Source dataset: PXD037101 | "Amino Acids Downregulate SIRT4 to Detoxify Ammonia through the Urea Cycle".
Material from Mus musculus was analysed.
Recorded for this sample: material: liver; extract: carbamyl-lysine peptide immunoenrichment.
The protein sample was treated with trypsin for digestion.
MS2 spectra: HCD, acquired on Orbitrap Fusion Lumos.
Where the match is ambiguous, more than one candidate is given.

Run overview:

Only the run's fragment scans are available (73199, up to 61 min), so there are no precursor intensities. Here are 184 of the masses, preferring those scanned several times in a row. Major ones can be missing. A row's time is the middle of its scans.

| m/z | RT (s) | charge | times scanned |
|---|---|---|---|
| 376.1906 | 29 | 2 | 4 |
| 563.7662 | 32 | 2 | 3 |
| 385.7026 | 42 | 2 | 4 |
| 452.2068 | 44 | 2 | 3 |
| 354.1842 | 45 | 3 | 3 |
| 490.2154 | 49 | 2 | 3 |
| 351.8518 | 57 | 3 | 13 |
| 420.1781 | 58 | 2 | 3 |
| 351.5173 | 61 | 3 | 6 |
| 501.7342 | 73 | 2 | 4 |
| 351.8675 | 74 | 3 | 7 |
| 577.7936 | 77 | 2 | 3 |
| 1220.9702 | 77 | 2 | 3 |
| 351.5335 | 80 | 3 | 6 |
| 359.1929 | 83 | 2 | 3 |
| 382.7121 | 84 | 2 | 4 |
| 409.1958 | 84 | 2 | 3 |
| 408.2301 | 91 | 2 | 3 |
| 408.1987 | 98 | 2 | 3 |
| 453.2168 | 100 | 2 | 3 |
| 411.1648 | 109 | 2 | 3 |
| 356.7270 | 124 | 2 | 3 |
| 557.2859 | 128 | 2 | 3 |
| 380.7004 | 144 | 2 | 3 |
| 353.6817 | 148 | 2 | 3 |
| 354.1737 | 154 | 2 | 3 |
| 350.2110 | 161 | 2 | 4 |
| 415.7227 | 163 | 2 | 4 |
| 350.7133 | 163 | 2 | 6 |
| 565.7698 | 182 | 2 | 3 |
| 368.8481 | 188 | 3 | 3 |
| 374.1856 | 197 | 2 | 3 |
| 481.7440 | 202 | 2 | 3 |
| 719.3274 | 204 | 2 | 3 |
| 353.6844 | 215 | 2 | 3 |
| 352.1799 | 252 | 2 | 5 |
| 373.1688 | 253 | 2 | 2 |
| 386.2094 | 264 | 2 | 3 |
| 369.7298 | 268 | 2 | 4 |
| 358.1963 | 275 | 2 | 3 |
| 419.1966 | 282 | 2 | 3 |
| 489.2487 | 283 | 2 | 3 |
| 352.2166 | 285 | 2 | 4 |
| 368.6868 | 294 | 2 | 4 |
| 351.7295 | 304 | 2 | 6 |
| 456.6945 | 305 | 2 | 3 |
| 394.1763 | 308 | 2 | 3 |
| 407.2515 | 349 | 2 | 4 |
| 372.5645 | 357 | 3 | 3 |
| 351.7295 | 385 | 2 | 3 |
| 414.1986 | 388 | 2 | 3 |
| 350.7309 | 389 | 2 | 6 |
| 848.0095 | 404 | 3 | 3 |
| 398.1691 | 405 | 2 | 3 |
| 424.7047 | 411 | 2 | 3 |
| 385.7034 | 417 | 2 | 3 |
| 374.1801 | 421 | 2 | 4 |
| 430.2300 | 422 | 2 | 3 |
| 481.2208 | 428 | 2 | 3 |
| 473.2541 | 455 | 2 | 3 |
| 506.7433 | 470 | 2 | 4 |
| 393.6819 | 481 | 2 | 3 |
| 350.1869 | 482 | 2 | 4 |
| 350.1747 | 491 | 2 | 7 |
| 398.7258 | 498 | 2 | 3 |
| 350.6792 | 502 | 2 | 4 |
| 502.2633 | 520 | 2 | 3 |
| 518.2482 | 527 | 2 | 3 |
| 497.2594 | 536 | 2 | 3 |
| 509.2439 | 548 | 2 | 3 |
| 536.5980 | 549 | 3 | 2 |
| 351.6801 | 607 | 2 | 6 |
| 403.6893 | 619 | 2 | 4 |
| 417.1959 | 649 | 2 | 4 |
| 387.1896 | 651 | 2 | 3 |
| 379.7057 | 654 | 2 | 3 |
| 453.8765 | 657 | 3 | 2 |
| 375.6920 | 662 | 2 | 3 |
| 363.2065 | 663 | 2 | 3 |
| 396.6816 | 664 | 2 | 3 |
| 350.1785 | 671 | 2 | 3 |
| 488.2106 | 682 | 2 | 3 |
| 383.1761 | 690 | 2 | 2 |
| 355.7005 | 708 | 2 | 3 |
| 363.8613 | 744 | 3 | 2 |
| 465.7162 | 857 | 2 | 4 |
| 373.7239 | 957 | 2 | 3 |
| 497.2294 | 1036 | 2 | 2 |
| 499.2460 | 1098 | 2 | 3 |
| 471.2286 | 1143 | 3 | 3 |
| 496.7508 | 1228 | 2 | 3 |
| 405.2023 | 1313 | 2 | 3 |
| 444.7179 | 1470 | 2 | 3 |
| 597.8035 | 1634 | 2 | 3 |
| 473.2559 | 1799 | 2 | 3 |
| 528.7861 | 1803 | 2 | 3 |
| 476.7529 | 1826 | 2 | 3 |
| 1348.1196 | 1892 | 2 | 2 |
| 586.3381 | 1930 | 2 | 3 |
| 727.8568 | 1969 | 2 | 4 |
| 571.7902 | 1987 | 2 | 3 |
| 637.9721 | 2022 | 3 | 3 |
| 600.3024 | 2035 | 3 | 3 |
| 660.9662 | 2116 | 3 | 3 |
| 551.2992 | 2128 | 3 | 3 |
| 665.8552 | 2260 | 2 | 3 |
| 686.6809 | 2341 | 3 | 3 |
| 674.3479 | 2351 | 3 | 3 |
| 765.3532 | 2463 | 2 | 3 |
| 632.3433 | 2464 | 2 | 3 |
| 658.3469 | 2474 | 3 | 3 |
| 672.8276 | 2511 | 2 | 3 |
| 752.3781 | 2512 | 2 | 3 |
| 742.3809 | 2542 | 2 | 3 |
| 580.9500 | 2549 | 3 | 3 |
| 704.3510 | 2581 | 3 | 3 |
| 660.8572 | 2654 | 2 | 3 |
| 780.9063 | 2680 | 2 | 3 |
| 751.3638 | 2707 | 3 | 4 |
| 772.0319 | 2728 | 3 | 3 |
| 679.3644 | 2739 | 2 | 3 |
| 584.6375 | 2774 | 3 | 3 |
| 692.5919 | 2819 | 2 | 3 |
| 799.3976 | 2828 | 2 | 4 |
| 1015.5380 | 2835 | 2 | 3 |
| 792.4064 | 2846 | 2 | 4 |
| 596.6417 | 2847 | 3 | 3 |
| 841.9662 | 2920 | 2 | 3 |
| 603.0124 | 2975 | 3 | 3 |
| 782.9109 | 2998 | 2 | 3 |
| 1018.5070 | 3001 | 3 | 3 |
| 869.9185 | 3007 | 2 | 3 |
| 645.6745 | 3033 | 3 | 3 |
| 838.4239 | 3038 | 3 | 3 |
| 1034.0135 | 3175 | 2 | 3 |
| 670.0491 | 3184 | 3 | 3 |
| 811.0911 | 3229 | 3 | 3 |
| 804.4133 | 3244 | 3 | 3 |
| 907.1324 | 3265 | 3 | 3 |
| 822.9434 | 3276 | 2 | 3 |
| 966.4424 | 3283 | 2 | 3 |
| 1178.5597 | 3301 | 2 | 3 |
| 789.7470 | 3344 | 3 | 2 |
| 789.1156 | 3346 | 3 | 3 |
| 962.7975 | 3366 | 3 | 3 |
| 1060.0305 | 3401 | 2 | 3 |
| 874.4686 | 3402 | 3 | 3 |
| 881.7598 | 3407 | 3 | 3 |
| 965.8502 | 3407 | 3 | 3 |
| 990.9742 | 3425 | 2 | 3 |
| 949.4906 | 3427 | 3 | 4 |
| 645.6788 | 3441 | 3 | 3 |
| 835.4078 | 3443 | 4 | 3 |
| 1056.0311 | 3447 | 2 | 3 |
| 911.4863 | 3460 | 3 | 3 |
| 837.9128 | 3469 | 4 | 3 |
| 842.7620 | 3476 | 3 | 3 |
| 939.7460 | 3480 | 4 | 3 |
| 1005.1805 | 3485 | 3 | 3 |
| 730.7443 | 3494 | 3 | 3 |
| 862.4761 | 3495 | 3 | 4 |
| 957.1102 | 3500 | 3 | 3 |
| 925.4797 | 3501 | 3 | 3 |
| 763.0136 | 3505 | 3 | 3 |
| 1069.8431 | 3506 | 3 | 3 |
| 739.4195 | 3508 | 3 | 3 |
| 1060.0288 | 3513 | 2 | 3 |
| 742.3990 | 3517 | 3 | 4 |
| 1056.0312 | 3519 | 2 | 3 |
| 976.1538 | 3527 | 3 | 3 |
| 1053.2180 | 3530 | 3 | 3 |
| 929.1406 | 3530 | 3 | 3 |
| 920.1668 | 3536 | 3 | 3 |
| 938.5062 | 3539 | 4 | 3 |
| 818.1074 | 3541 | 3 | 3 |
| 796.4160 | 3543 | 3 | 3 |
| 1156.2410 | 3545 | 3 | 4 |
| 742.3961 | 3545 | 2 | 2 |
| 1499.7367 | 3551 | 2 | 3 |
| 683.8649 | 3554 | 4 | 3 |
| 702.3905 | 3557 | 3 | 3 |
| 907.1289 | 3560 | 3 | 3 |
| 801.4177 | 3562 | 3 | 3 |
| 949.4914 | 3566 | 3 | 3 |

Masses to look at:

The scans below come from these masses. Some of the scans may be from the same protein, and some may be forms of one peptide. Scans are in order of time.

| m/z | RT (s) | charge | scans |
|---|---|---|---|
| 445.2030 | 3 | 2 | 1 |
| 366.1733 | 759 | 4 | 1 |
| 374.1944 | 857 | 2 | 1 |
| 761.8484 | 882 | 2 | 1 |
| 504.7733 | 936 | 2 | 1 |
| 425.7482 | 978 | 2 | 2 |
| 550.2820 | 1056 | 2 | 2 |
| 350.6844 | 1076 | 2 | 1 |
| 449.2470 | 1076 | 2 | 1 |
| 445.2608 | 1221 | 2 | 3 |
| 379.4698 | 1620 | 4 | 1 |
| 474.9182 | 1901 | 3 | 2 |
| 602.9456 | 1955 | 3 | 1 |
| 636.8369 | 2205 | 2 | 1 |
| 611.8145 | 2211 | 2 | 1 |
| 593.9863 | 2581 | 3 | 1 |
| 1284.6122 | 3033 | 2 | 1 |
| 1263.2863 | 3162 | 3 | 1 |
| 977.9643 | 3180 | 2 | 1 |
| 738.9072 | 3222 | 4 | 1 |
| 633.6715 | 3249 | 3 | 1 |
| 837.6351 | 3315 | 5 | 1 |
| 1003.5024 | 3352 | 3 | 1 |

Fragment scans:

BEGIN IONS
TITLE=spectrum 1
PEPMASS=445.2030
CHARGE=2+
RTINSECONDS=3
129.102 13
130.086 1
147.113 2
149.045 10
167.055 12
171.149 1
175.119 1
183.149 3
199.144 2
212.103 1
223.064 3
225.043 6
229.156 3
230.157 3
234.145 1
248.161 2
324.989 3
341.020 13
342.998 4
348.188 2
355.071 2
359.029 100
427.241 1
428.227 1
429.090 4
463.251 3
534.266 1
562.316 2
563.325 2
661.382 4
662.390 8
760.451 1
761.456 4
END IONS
What each peak is:
147.113,y1
348.188,y3
534.266,y4
129.102,y1-H2O
130.086,y1-NH3
Best hit: M(+15.99)AHWSNK (90%)
From: Glutathione S-transferase Mu 1 (Gstm1, P10649)

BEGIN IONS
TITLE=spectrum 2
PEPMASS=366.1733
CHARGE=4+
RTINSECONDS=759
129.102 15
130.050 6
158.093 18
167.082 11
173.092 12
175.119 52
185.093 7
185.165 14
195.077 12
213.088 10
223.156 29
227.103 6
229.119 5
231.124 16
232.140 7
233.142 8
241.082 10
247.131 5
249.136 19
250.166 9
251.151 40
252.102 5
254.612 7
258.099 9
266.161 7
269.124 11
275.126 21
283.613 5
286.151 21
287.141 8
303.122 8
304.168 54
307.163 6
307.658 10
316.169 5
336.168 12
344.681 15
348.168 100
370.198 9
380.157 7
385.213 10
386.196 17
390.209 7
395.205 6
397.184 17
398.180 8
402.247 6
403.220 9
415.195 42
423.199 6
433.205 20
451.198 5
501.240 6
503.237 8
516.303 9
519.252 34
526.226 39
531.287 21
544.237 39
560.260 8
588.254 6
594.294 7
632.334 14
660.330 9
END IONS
What each peak is:
175.119,y1
286.151,y2
415.195,y3
544.237,y4
266.161,b2
403.220,b3
516.303,b4
316.169,b5^2
344.681,b6^2
158.093,y1-NH3
269.124,y2-NH3
397.184,y3-H2O
526.226,y4-H2O
249.136,b2-NH3
385.213,b3-H2O
386.196,b3-NH3
307.163,b5-H2O^2
307.658,b5-NH3^2
336.168,b6-NH3^2
423.199,HLDG internal
503.237,HHLD internal
Best hit: KHHLDGETEEE(-18.01)R (40%) / KHHLDGETEE(-18.01)ER (30%) / KHHLDGETE(-18.01)EER (15%)
From: Glutathione S-transferase Mu 1 (Gstm1, P10649)

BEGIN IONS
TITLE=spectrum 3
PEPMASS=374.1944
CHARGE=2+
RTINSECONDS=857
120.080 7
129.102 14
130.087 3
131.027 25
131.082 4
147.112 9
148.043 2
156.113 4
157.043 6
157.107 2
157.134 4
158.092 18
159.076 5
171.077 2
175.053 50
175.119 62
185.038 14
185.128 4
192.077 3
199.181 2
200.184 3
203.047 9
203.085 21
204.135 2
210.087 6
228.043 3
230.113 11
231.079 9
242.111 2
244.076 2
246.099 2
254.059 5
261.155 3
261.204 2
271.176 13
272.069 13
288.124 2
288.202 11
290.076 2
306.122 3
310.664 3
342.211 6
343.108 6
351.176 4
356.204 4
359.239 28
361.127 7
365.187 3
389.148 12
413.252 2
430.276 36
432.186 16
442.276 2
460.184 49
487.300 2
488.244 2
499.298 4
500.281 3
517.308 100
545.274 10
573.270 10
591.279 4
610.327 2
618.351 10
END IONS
What each peak is:
175.119,y1
288.202,y2
359.239,y3
430.276,y4
517.308,y5
231.079,b2
389.148,b4
460.184,b5
573.270,b6
157.107,y1-H2O
158.092,y1-NH3
271.176,y2-NH3
342.211,y3-NH3
413.252,y4-NH3
499.298,y5-H2O
500.281,y5-NH3
203.085,a2
545.274,a6
365.187,prec-H2O^2
131.082,SA-CO internal
157.134,AL-CO internal
159.076,SA internal
171.077,T(-18.01)S internal
185.128,AL internal
230.113,SAA internal
242.111,T(-18.01)SA internal
Best hit: M(+15.99)T(-18.01)SAALR (90%)
From: Aflatoxin B1 aldehyde reductase member 2 (Akr7a2, Q8CG76)

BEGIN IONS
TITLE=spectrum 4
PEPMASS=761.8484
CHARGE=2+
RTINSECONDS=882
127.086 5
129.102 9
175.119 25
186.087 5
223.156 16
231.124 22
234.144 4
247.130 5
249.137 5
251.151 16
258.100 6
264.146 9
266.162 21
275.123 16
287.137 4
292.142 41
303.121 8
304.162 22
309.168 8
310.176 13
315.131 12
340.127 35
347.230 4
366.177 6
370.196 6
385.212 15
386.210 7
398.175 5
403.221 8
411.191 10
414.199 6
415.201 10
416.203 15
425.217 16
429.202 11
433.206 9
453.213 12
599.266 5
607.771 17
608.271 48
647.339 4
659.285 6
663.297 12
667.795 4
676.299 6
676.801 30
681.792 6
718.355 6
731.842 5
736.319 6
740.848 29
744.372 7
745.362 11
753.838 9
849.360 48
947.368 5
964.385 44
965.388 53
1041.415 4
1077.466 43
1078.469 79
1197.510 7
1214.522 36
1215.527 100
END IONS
What each peak is:
175.119,y1
304.162,y2
433.206,y3
663.297,y5
849.360,y7
964.385,y8
1077.466,y9
1214.522,y10
607.771,y10^2
676.299,y11^2
309.168,b2
287.137,y2-NH3
947.368,y8-NH3
1197.510,y10-NH3
292.142,b2-NH3
429.202,b3-NH3
366.177,HLD internal
965.388,y8 13C
Best hit: K(+43.01)HHLDGETEEER (75%) / (+43.01)-KHHLDGETEEER (15%)
From: Glutathione S-transferase Mu 1 (Gstm1, P10649)

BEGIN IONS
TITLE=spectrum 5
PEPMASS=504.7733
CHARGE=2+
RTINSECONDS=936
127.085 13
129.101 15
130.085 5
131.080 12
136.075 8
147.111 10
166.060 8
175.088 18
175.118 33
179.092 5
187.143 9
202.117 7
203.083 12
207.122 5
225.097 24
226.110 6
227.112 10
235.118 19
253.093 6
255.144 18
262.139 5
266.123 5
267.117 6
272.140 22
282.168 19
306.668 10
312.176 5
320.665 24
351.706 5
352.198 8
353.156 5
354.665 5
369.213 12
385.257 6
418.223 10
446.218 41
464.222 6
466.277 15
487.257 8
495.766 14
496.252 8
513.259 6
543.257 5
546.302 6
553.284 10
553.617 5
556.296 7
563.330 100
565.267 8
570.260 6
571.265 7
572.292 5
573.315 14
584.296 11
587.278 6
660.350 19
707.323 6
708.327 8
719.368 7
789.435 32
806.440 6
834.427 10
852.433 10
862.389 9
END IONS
What each peak is:
175.118,y1
466.277,y4
563.330,y5
282.168,y5^2
203.083,b2
446.218,b4
272.140,b5^2
320.665,b6^2
834.427,b8
255.144,y2-NH3
352.198,y3-NH3
546.302,y5-NH3
351.706,y6-NH3^2
789.435,y7-NH3
719.368,b7-H2O
175.088,a2
418.223,a4
495.766,prec-H2O^2
Best hit: AMSRPPPPR (95%)
From: Aflatoxin B1 aldehyde reductase member 2 (Akr7a2, Q8CG76)

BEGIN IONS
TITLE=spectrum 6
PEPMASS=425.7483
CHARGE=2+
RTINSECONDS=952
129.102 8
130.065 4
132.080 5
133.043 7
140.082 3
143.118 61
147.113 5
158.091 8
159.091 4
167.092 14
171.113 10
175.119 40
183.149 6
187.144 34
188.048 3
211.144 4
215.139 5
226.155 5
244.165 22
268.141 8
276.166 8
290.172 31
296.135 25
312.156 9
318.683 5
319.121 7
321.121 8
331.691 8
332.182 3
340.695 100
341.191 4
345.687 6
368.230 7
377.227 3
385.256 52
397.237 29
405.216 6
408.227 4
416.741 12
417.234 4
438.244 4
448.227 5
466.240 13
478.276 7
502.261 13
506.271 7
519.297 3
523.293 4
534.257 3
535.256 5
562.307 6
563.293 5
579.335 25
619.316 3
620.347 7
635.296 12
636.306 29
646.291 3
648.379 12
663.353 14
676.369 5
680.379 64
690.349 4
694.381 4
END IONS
What each peak is:
175.119,y1
385.256,y3
579.335,y4
290.172,y4^2
680.379,y5
340.695,y5^2
397.237,y6^2
171.113,b2
466.240,b4
563.293,b5
158.091,y1-NH3
368.230,y3-NH3
562.307,y4-NH3
663.353,y5-NH3
331.691,y5-H2O^2
332.182,y5-NH3^2
448.227,b4-H2O
143.118,a2
244.165,a3
438.244,a4
416.741,prec-H2O^2
417.234,prec-NH3^2
183.149,PI-CO internal
187.144,LT-CO internal
211.144,PI internal
215.139,LT internal
268.141,TH(+57.02)-CO internal
296.135,TH(+57.02) internal
506.271,LTH(+57.02)P internal
Best hit: GLTH(+57.02)PIR (90%)
From: Glutathione S-transferase Mu 1 (Gstm1, P10649)

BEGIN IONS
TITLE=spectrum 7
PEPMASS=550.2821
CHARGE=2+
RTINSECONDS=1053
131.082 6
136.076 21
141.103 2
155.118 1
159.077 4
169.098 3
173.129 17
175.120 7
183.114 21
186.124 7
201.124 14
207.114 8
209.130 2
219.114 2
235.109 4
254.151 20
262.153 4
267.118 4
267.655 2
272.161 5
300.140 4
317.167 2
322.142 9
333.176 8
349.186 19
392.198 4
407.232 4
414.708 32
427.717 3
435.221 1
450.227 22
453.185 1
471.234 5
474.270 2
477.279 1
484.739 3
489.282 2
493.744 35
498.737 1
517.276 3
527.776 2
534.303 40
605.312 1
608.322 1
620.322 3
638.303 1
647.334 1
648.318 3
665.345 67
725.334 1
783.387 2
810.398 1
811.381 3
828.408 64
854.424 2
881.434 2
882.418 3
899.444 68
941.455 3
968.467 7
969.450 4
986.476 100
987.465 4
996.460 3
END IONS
What each peak is:
175.120,y1
262.153,y2
349.186,y3
534.303,y4
267.655,y4^2
665.345,y5
333.176,y5^2
828.408,y6
414.708,y6^2
899.444,y7
450.227,y7^2
986.476,y8
493.744,y8^2
201.124,b2
272.161,b3
435.221,b4
517.276,y4-NH3
647.334,y5-H2O
648.318,y5-NH3
810.398,y6-H2O
811.381,y6-NH3
881.434,y7-H2O
882.418,y7-NH3
968.467,y8-H2O
969.450,y8-NH3
484.739,y8-H2O^2
183.114,b2-H2O
254.151,b3-H2O
173.129,a2
407.232,a4
131.082,SA-CO internal
159.077,SA internal
207.114,AY-CO internal
235.109,AY internal
317.167,MK(+57.02) internal
322.142,SAY internal
453.185,SAYM internal
136.076,imm(Y)
Best hit: ISAYMK(+57.02)SSR (75%) / something unlisted (25%)
From: Glutathione S-transferase Mu 1 (Gstm1, P10649) (or a close relative), if the peptide is right

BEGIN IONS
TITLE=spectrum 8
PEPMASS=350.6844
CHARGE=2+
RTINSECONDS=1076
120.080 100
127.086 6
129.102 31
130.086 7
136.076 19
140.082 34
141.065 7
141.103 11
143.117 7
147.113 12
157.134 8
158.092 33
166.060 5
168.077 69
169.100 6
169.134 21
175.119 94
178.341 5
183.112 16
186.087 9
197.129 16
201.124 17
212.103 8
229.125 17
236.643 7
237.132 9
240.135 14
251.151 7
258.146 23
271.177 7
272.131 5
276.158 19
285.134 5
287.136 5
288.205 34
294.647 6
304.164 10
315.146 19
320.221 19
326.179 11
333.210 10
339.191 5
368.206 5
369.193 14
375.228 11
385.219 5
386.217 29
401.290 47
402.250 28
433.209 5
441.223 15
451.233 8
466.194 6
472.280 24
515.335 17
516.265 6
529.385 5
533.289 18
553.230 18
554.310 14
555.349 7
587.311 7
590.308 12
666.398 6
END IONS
What each peak is: -
Best hit: unknown

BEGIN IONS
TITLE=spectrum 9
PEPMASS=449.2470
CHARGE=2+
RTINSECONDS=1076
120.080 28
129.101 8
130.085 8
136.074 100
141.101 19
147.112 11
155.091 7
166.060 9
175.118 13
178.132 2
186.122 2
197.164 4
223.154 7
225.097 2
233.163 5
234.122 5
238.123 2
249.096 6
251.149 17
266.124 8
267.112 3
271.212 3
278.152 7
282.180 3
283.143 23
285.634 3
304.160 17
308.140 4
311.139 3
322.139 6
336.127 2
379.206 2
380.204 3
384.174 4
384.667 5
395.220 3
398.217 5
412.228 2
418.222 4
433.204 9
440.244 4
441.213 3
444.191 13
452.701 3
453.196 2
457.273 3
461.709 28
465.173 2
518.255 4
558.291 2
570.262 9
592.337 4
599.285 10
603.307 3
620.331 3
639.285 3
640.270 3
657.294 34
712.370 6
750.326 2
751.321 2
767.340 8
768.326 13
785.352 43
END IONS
What each peak is:
147.112,y1
278.152,y2
441.213,y3
599.285,y5
712.370,y6
457.273,b4
620.331,b5
129.101,y1-H2O
130.085,y1-NH3
282.180,b2-NH3
603.307,b5-NH3
271.212,a2
592.337,a5
440.244,prec-H2O^2
322.139,SAY internal
136.074,imm(Y)
Best hit: K(+57.02)ISAYMK (40%) / (+57.02)-KISAYMK (10%) / something unlisted (50%)
From: Glutathione S-transferase Mu 1 (Gstm1, P10649) (or a close relative), if the peptide is right

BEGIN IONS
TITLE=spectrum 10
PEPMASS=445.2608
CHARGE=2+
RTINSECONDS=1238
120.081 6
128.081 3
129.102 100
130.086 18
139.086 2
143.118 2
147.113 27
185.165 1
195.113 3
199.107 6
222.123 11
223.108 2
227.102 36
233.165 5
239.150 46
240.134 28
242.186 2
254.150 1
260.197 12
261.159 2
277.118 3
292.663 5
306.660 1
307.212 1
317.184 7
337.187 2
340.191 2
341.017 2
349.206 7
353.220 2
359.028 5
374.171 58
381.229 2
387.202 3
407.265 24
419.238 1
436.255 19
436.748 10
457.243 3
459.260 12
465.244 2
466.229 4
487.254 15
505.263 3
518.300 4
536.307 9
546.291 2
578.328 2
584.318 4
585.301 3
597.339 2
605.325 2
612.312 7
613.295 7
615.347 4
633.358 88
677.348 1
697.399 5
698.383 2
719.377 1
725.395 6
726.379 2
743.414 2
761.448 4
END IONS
What each peak is:
147.113,y1
260.197,y2
407.265,y3
536.307,y4
633.358,y5
317.184,y5^2
761.448,y6
381.229,y6^2
743.414,b6
129.102,y1-H2O
130.086,y1-NH3
242.186,y2-H2O
518.300,y4-H2O
615.347,y5-H2O
239.150,b2-H2O
240.134,b2-NH3
337.187,b3-NH3
465.244,b4-H2O
466.229,b4-NH3
612.312,b5-H2O
613.295,b5-NH3
306.660,b5-H2O^2
725.395,b6-H2O
726.379,b6-NH3
436.255,prec-H2O^2
436.748,prec-NH3^2
199.107,PE-CO internal
227.102,PE internal
233.165,FL-CO internal
261.159,FL internal
277.118,EF internal
374.171,PEF internal
487.254,PEFL internal
120.081,imm(F)
Best hit: QKPEFLK (99%)
From: Glutathione S-transferase Mu 1 (Gstm1, P10649) (or a close relative)

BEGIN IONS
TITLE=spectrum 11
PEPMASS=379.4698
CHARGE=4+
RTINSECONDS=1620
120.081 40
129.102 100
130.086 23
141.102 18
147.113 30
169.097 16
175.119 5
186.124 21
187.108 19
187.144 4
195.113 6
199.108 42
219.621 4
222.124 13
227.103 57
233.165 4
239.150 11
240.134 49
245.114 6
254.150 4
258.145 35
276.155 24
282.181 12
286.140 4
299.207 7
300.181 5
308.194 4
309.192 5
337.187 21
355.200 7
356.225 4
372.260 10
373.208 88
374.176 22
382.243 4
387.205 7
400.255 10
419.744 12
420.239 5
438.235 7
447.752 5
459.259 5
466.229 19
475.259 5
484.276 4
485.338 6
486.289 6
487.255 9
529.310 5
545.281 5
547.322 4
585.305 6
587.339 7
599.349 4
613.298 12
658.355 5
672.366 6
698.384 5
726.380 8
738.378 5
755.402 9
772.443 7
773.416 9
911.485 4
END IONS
What each peak is:
147.113,y1
276.155,y2
373.208,y3
187.108,y3^2
486.289,y4
587.339,y5
420.239,y10^3
129.102,y1-H2O
130.086,y1-NH3
258.145,y2-H2O
355.200,y3-H2O
239.150,b2-H2O
240.134,b2-NH3
120.081,b2-H2O^2
337.187,b3-NH3
169.097,b3-NH3^2
466.229,b4-NH3
613.298,b5-NH3
726.380,b6-NH3
199.108,PE-CO internal
227.103,PE internal
299.207,LK(+57.02) internal
382.243,LK(+57.02)T-H2O internal
400.255,LK(+57.02)T internal
487.255,PEFL internal
547.322,FLK(+57.02)T internal
672.366,PEFLK(+57.02) internal
773.416,PEFLK(+57.02)T internal
Best hit: QKPEFLK(+57.02)TIPEK (75%) / something unlisted (25%)
From: Glutathione S-transferase Mu 1 (Gstm1, P10649), if the peptide is right

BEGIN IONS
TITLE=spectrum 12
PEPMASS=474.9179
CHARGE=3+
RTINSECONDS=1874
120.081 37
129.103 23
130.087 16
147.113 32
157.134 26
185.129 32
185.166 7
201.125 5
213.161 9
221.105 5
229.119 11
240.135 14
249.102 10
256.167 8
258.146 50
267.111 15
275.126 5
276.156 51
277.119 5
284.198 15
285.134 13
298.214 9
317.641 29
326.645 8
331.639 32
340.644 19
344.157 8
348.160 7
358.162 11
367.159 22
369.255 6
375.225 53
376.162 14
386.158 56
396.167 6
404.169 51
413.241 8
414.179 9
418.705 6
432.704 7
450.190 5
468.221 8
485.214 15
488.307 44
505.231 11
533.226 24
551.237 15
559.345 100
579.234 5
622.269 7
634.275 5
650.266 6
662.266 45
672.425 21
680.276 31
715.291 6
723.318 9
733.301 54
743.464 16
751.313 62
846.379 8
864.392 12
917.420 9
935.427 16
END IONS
What each peak is:
147.113,y1
276.156,y2
375.225,y3
488.307,y4
559.345,y5
672.425,y6
743.464,y7
267.111,b2
404.169,b3
551.237,b4
680.276,b5
340.644,b5^2
751.313,b6
376.162,b6^2
864.392,b7
432.704,b7^2
935.427,b8
468.221,b8^2
129.103,y1-H2O
130.087,y1-NH3
258.146,y2-H2O
249.102,b2-H2O
386.158,b3-H2O
533.226,b4-H2O
662.266,b5-H2O
331.639,b5-H2O^2
733.301,b6-H2O
367.159,b6-H2O^2
846.379,b7-H2O
917.420,b8-H2O
723.318,a6
157.134,AI-CO internal
185.129,AI internal
185.166,LV-CO internal
201.125,VE-CO internal
213.161,LV internal
229.119,VE internal
256.167,AIA internal
275.126,HH internal
277.119,FE internal
284.198,ALV internal
285.134,HF internal
298.214,IAL internal
396.167,HFE-H2O internal
413.241,ALVE internal
414.179,HFE internal
485.214,HFEA internal
120.081,imm(F)
Best hit: EHHFEAIALVEK (99%)
From: Aflatoxin B1 aldehyde reductase member 2 (Akr7a2, Q8CG76)

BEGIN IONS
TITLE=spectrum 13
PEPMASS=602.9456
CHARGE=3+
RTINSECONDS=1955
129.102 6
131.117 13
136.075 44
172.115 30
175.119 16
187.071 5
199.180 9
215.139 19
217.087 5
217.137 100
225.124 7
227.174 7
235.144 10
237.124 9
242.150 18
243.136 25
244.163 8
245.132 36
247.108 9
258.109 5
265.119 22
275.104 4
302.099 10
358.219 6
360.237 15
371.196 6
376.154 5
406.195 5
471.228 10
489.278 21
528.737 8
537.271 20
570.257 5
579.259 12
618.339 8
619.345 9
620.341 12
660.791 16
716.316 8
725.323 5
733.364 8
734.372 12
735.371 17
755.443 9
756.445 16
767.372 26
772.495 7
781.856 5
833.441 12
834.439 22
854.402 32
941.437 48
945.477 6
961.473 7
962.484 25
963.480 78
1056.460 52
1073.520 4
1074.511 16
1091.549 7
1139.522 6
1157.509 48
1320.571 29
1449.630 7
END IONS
What each peak is:
175.119,y1
360.237,y2
489.278,y3
767.372,y5
854.402,y6
941.437,y7
471.228,y7^2
1056.460,y8
528.737,y8^2
1157.509,y9
579.259,y9^2
1320.571,y10
660.791,y10^2
1449.630,y11
725.323,y11^2
781.856,y12^2
245.132,b2
358.219,b3
570.257,y9-H2O^2
716.316,y11-H2O^2
733.364,b6-H2O
217.137,a2
199.180,LL-CO internal
215.139,LE-CO internal
225.124,LE-H2O internal
227.174,LL internal
237.124,YT-CO internal
243.136,LE internal
247.108,YT-H2O internal
265.119,YT internal
406.195,LEY internal
136.075,imm(Y)
Best hit: MLLEYTDSSYDEK(+57.02)R (90%)
From: Glutathione S-transferase Mu 1 (Gstm1, P10649)

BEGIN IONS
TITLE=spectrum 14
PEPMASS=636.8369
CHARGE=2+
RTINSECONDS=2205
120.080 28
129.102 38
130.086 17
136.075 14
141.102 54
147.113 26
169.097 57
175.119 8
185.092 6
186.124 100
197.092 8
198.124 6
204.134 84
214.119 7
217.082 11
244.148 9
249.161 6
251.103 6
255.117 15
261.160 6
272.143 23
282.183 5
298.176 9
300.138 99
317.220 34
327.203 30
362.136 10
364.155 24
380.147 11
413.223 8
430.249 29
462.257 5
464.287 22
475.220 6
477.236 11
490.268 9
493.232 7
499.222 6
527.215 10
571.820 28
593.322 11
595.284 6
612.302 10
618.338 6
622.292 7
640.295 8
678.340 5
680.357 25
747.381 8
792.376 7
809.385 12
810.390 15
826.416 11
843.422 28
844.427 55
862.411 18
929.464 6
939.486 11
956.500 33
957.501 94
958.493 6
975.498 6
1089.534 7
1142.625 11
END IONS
What each peak is:
147.113,y1
204.134,y2
317.220,y3
464.287,y4
843.422,y7
956.500,y8
430.249,b3
593.322,b4
809.385,b6
129.102,y1-H2O
130.086,y1-NH3
186.124,y2-H2O
939.486,y8-NH3
300.138,b2-NH3
413.223,b3-NH3
362.136,YSE-H2O internal
380.147,YSE internal
477.236,SEFL internal
493.232,LYSE internal
527.215,YSEF internal
120.080,imm(F)
136.075,imm(Y)
Best hit: MK(+57.02)LYSEFLGK (60%) / (+57.02)-MKLYSEFLGK (15%) / something unlisted (25%)
From: Glutathione S-transferase Mu 1 (Gstm1, P10649) (or a close relative), if the peptide is right

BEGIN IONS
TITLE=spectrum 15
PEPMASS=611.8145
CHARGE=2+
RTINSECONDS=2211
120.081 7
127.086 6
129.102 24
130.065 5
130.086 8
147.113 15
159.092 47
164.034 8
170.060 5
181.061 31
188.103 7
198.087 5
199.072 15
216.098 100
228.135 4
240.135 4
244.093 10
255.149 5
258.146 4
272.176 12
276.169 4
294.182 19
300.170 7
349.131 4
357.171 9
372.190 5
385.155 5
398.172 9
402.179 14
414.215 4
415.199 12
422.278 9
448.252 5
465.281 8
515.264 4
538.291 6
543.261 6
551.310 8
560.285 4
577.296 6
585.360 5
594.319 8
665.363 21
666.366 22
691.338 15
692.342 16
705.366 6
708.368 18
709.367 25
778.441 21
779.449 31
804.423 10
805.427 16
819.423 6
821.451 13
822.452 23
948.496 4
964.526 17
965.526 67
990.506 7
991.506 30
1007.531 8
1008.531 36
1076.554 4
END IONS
What each peak is:
147.113,y1
294.182,y2
465.281,y3
594.319,y4
708.368,y5
821.451,y6
1007.531,y7
216.098,b2
402.179,b3
515.264,b4
129.102,y1-H2O
130.086,y1-NH3
276.169,y2-H2O
448.252,y3-NH3
577.296,y4-NH3
691.338,y5-NH3
804.423,y6-NH3
990.506,y7-NH3
198.087,b2-H2O
199.072,b2-NH3
385.155,b3-NH3
188.103,a2
414.215,WLN internal
120.081,imm(F)
159.092,imm(W)
Best hit: SQWLNEK(+43.01)FK (90%)
From: Glutathione S-transferase Mu 1 (Gstm1, P10649) (or a close relative)

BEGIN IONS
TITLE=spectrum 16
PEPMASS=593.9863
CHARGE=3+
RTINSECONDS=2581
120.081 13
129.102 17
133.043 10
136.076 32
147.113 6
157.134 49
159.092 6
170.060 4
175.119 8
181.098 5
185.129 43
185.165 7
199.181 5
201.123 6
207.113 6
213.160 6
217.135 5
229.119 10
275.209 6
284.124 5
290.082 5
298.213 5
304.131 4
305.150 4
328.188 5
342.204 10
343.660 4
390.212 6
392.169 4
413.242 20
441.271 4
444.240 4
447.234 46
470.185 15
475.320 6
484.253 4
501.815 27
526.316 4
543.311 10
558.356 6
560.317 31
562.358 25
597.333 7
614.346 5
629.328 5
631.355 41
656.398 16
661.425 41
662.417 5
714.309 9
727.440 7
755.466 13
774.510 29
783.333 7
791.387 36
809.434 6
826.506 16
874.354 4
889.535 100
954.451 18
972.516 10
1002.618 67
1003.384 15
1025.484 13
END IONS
What each peak is:
175.119,y1
390.212,y3
447.234,y4
560.317,y5
631.355,y6
791.387,y7
954.451,y8
1025.484,y9
444.240,b4
543.311,b5
656.398,b6
755.466,b7
826.506,b8
328.188,DIV internal
441.271,DIVL internal
133.043,imm(C(cam))
136.076,imm(Y)
Best hit: SKDIVLVAYC(+57.02)ALGSQR (99%)
From: Aldo-keto reductase family 1, member C19 (Akr1c19, G3X9Y6)

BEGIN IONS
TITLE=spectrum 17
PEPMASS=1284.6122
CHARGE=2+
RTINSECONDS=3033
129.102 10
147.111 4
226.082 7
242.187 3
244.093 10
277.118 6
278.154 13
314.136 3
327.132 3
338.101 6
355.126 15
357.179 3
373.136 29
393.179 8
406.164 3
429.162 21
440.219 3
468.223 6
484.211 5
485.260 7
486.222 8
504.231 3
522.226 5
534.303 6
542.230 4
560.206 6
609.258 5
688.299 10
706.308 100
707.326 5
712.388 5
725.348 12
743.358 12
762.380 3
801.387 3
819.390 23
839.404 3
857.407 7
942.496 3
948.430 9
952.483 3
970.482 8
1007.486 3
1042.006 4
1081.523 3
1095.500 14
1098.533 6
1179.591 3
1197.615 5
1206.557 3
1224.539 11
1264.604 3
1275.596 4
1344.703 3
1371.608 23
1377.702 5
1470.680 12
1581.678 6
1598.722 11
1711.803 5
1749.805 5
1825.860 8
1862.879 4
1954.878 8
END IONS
What each peak is:
147.111,y1
278.154,y2
393.179,y3
522.226,y4
609.258,y5
706.308,y6
819.390,y7
948.430,y8
1095.500,y9
1224.539,y10
1371.608,y11
1470.680,y12
1598.722,y13
1711.803,y14
1825.860,y15
1954.878,y16
1042.006,y17^2
244.093,b2
373.136,b3
486.222,b4
743.358,b6
857.407,b7
970.482,b8
1098.533,b9
1197.615,b10
1344.703,b11
1749.805,b14
129.102,y1-H2O
688.299,y6-H2O
801.387,y7-H2O
1206.557,y10-H2O
226.082,b2-H2O
355.126,b3-H2O
725.348,b6-H2O
839.404,b7-H2O
952.483,b8-H2O
1081.523,b9-NH3
1179.591,b10-H2O
1275.596,prec-H2O^2
242.187,IK internal
277.118,FE internal
314.136,PSE internal
429.162,PSED internal
Best hit: ENEIKENIQVFEFELPSEDMK (99%)
From: Aldo-keto reductase family 1, member C19 (Akr1c19, G3X9Y6)

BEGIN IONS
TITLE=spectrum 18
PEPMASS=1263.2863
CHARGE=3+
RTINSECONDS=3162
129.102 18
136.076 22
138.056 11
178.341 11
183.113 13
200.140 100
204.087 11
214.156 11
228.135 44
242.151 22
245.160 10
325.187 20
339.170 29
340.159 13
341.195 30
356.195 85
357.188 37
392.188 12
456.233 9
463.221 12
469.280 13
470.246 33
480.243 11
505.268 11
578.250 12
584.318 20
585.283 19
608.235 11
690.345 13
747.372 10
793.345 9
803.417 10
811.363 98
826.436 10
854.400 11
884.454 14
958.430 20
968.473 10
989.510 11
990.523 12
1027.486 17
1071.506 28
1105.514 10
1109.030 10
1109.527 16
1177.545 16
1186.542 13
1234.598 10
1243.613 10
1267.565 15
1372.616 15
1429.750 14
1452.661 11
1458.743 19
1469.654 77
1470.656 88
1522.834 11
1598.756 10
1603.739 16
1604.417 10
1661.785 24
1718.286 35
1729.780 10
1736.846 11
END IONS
What each peak is:
341.195,y3
811.363,y7
958.430,y8
1071.506,y9
1186.542,y10
1372.616,y12
1469.654,y13
228.135,b2
356.195,b3
469.280,b4
747.372,b6
129.102,y1-H2O
793.345,y7-H2O
339.170,b3-NH3
200.140,a2
214.156,LQ-CO internal
242.151,LQ internal
325.187,PVQ internal
456.233,PVQM internal
463.221,LDYA internal
505.268,DLYL internal
608.235,PEDEH internal
136.076,imm(Y)
1470.656,y13 13C
Best hit: NLQLDYADLYLIHYPVQMKPGEDLFPEDEHGK (90%)
From: Aldo-keto reductase family 1, member C19 (Akr1c19, G3X9Y6)

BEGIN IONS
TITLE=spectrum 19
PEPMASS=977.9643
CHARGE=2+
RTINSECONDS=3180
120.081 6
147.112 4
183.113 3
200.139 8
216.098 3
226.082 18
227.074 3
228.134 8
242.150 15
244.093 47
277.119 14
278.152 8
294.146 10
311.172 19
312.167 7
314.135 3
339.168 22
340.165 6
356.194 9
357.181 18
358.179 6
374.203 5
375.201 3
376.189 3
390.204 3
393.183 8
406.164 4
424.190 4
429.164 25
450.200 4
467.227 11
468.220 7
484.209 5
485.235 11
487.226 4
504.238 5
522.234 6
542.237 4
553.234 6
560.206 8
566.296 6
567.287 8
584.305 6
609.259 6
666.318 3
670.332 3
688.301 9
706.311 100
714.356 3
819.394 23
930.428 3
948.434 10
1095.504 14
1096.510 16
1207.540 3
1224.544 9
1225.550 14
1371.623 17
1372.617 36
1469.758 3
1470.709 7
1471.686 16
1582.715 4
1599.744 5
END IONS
Against scan 17, the neutral mass is about 613.30 Da lighter. The peaks in common include that scan's y5, y6, y7, y8, y9, y10, y11 and y12. Shifted by that mass: scan 17's b8 to 357.181 (b3 here), b9 to 485.235 (b4 here), b10 to 584.305 (b5 here).
What each peak is:
147.112,y1
278.152,y2
393.183,y3
609.259,y5
706.311,y6
819.394,y7
948.434,y8
1095.504,y9
1224.544,y10
1371.623,y11
1470.709,y12
244.093,b2
357.181,b3
485.235,b4
584.305,b5
688.301,y6-H2O
930.428,y8-H2O
1207.540,y10-NH3
226.082,b2-H2O
339.168,b3-H2O
467.227,b4-H2O
566.296,b5-H2O
567.287,b5-NH3
714.356,b6-NH3
216.098,a2
200.139,NI-CO internal
228.134,NI internal
242.150,IQ internal
277.119,FE internal
314.135,PSE internal
356.194,NIQ internal
358.179,VFE-H2O internal
375.201,QVF internal
376.189,VFE internal
390.204,FEL internal
406.164,EFE internal
424.190,FEF internal
429.164,PSED internal
553.234,FEFE internal
560.206,PSEDM internal
120.081,imm(F)
1096.510,y9 13C
Best hit: ENIQVFEFELPSEDMK (90%)
From: Aldo-keto reductase family 1, member C19 (Akr1c19, G3X9Y6)

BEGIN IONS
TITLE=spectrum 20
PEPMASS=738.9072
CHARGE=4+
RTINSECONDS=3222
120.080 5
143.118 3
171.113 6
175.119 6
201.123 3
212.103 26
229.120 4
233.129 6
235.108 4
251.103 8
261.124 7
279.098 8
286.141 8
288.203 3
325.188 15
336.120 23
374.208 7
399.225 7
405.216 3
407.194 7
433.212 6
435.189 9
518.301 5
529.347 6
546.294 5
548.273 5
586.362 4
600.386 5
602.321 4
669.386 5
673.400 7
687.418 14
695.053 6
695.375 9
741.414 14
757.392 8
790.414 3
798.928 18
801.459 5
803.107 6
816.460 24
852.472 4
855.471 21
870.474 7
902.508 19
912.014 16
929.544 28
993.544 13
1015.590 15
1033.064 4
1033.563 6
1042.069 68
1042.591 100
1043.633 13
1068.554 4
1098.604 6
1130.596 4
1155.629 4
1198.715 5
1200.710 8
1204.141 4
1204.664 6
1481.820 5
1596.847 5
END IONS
What each peak is:
175.119,y1
288.203,y2
586.362,y5
673.400,y6
801.459,y7
902.508,y8
1015.590,y9
1200.710,y10
669.386,y11^2
1481.820,y13
741.414,y13^2
1596.847,y14
798.928,y14^2
855.471,y15^2
912.014,y16^2
993.544,y17^2
1042.069,y18^2
695.053,y18^3
1098.604,y19^2
1155.629,y20^2
803.107,y21^3
171.113,b2
399.225,b4
546.294,b5
757.392,b7
870.474,b8
1130.596,b10
790.414,y14-NH3^2
1033.064,y18-H2O^2
1033.563,y18-NH3^2
143.118,a2
518.301,a5
201.123,LD-CO internal
212.103,PN internal
229.120,LD internal
233.129,PY-CO internal
261.124,PY internal
286.141,GLD internal
325.188,PNL internal
374.208,LPY internal
433.212,GLDF internal
602.321,PYLID internal
120.080,imm(F)
Best hit: LGLDFPNLPYLIDGSHK(+57.02)ITQSNAILR (90%)
From: Glutathione S-transferase Mu 1 (Gstm1, P10649) (or a close relative)

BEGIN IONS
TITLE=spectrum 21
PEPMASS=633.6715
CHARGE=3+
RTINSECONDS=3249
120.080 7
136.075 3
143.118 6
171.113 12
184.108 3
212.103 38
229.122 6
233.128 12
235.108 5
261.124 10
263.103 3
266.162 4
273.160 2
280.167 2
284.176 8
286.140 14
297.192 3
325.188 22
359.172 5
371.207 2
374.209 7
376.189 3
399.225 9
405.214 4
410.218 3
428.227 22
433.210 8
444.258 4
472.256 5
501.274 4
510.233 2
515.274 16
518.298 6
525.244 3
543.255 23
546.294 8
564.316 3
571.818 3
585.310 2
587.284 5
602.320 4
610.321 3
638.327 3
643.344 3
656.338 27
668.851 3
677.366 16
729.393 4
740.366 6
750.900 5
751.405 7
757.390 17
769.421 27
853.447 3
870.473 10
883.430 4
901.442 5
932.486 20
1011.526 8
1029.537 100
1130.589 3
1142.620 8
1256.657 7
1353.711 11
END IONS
Compared with scan 20, this peptide measures about 1053.61 Da lighter. Recurring here: scan 20's b2, b4, b5, b7, b8 and b10. Shifted by that mass, divided by the ion's charge: that scan's y18^2 to 515.274 (y9^2 here).
What each peak is:
284.176,y2
371.207,y3
428.227,y4
543.255,y5
656.338,y6
769.421,y7
932.486,y8
1029.537,y9
515.274,y9^2
1142.620,y10
571.818,y10^2
1256.657,y11
1353.711,y12
677.366,y12^2
750.900,y13^2
171.113,b2
399.225,b4
546.294,b5
643.344,b6
757.390,b7
870.473,b8
1130.589,b10
266.162,y2-H2O
410.218,y4-H2O
525.244,y5-H2O
638.327,y6-H2O
751.405,y7-H2O
1011.526,y9-H2O
668.851,y12-NH3^2
740.366,b7-NH3
853.447,b8-NH3
143.118,a2
518.298,a5
729.393,a7
184.108,PN-CO internal
212.103,PN internal
233.128,PY-CO internal
235.108,DF-CO internal
261.124,PY internal
263.103,DF internal
286.140,GLD internal
325.188,PNL internal
359.172,FPN internal
374.209,LPY internal
376.189,LDF internal
433.210,GLDF internal
472.256,FPNL internal
602.320,PYLID internal
120.080,imm(F)
136.075,imm(Y)
Best hit: LGLDFPNLPYLIDGSHK (98%)
From: Glutathione S-transferase Mu 1 (Gstm1, P10649) (or a close relative)

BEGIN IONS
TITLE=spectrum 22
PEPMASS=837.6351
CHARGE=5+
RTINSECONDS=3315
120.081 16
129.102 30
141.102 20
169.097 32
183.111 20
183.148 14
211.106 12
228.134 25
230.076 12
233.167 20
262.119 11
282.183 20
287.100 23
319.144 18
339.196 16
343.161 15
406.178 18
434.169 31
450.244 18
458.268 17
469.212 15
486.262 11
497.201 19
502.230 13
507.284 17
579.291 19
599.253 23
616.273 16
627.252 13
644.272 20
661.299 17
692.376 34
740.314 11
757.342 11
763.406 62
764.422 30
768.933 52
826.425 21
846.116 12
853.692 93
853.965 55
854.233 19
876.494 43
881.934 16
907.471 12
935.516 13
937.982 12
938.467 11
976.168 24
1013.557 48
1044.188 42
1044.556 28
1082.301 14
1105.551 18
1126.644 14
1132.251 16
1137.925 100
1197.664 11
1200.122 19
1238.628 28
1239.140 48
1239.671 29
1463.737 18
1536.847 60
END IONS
What each peak is:
450.244,y4
579.291,y5
692.376,y6
763.406,y7
876.494,y8
1013.557,y9
507.284,y9^2
1126.644,y10
1197.664,y11
1536.847,y14
768.933,y14^2
1238.628,y22^2
228.134,b2
343.161,b3
661.299,b6
211.106,b2-NH3
497.201,b5-NH3
644.272,b6-NH3
757.342,b7-NH3
262.119,GFG internal
282.183,IPA internal
287.100,NDG internal
434.169,DGNF internal
469.212,FGTY internal
120.081,imm(F)
1239.140,y22^2 13C
Best hit: LNDGNFIPALGFGTYKPEEVNENKPLEAIHLALEAGFR (90%)
From: Aldo-keto reductase family 1, member C19 (Akr1c19, G3X9Y6)

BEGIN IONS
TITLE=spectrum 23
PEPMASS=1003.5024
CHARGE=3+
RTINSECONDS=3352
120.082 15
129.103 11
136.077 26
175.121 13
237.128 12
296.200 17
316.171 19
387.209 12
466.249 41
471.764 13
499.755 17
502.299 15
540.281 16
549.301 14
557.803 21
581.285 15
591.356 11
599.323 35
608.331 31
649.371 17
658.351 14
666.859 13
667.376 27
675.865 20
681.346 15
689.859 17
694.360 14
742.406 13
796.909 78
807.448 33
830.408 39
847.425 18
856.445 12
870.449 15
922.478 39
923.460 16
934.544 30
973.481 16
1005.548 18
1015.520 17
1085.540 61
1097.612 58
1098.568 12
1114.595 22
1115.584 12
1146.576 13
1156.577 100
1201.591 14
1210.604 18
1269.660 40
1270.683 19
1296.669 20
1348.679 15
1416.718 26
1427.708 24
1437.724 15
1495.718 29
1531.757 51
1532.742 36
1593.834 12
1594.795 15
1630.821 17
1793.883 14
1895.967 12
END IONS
What each peak is:
175.121,y1
466.249,y3
581.285,y4
694.360,y5
807.448,y6
922.478,y7
1085.540,y8
1156.577,y9
1269.660,y10
1416.718,y11
1531.757,y12
1630.821,y13
1793.883,y14
658.351,b5
830.408,b7
1015.520,b8
1114.595,b9
557.803,b9^2
608.331,b10^2
689.859,b11^2
796.909,b13^2
870.449,b14^2
499.755,b8-NH3^2
599.323,b10-H2O^2
681.346,b11-NH3^2
120.082,imm(F)
136.077,imm(Y)
Best hit: RPWFAGDK(+57.02)VTYVDFLAYDILDQYR (90%)
From: Glutathione S-transferase Mu 1 (Gstm1, P10649) (or a close relative)

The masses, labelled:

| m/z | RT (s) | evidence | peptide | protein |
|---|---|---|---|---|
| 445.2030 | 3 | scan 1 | M(+15.99)AHWSNK | Gstm1 |
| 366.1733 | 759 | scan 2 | KHHLDGETEEE(-18.01)R (site uncertain) | Gstm1 |
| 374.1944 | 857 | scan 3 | M(+15.99)T(-18.01)SAALR | Akr7a2 |
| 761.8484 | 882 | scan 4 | K(+43.01)HHLDGETEEER (site uncertain) | Gstm1 |
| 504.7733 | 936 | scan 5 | AMSRPPPPR | Akr7a2 |
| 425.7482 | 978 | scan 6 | GLTH(+57.02)PIR | Gstm1 |
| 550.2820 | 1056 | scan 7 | ISAYMK(+57.02)SSR (uncertain) | Gstm1 (or a close relative), if the peptide is right |
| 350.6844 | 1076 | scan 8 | unlabelled | - |
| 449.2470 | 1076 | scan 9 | K(+57.02)ISAYMK (only a guess) | Gstm1 (or a close relative), if the peptide is right |
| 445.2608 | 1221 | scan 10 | QKPEFLK | Gstm1 (or a close relative) |
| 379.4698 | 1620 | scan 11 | QKPEFLK(+57.02)TIPEK (uncertain) | Gstm1, if the peptide is right |
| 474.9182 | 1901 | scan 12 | EHHFEAIALVEK | Akr7a2 |
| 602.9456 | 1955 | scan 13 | MLLEYTDSSYDEK(+57.02)R | Gstm1 |
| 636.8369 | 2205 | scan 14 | MK(+57.02)LYSEFLGK (uncertain) | Gstm1 (or a close relative), if the peptide is right |
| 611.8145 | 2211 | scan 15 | SQWLNEK(+43.01)FK | Gstm1 (or a close relative) |
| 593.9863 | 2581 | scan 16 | SKDIVLVAYC(+57.02)ALGSQR | Akr1c19 |
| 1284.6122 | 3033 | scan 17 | ENEIKENIQVFEFELPSEDMK | Akr1c19 |
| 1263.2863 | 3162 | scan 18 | NLQLDYADLYLIHYPVQMKPGEDLFPEDEHGK | Akr1c19 |
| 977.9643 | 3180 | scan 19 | ENIQVFEFELPSEDMK | Akr1c19 |
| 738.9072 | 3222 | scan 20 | LGLDFPNLPYLIDGSHK(+57.02)ITQSNAILR | Gstm1 (or a close relative) |
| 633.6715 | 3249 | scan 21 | LGLDFPNLPYLIDGSHK | Gstm1 (or a close relative) |
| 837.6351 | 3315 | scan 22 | LNDGNFIPALGFGTYKPEEVNENKPLEAIHLALEAGFR | Akr1c19 |
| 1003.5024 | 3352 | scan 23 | RPWFAGDK(+57.02)VTYVDFLAYDILDQYR | Gstm1 (or a close relative) |

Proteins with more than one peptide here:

- Scans 1, 2, 4, 6, 10, 13, 15, 20, 21 and 23: 9 peptides of Glutathione S-transferase Mu 1 (Gstm1, P10649). These scans cover residues 12-32, 44-78, 83-94, 123-129, 145-168 and 212-218 of its 218 residues. 5 of the peptides could also come from a close relative. Scans 7, 9, 11 and 14 may belong here too.
- Scans 3, 5 and 12: 3 peptides of Aflatoxin B1 aldehyde reductase member 2 (Akr7a2, Q8CG76). These scans cover residues 29-37, 275-286 and 299-305 of its 367 residues.
- Scans 16, 17, 18, 19 and 22: 5 peptides of Aldo-keto reductase family 1, member C19 (Akr1c19, G3X9Y6). These scans cover residues 10-47, 105-136, 208-223 and 274-294 of its 323 residues.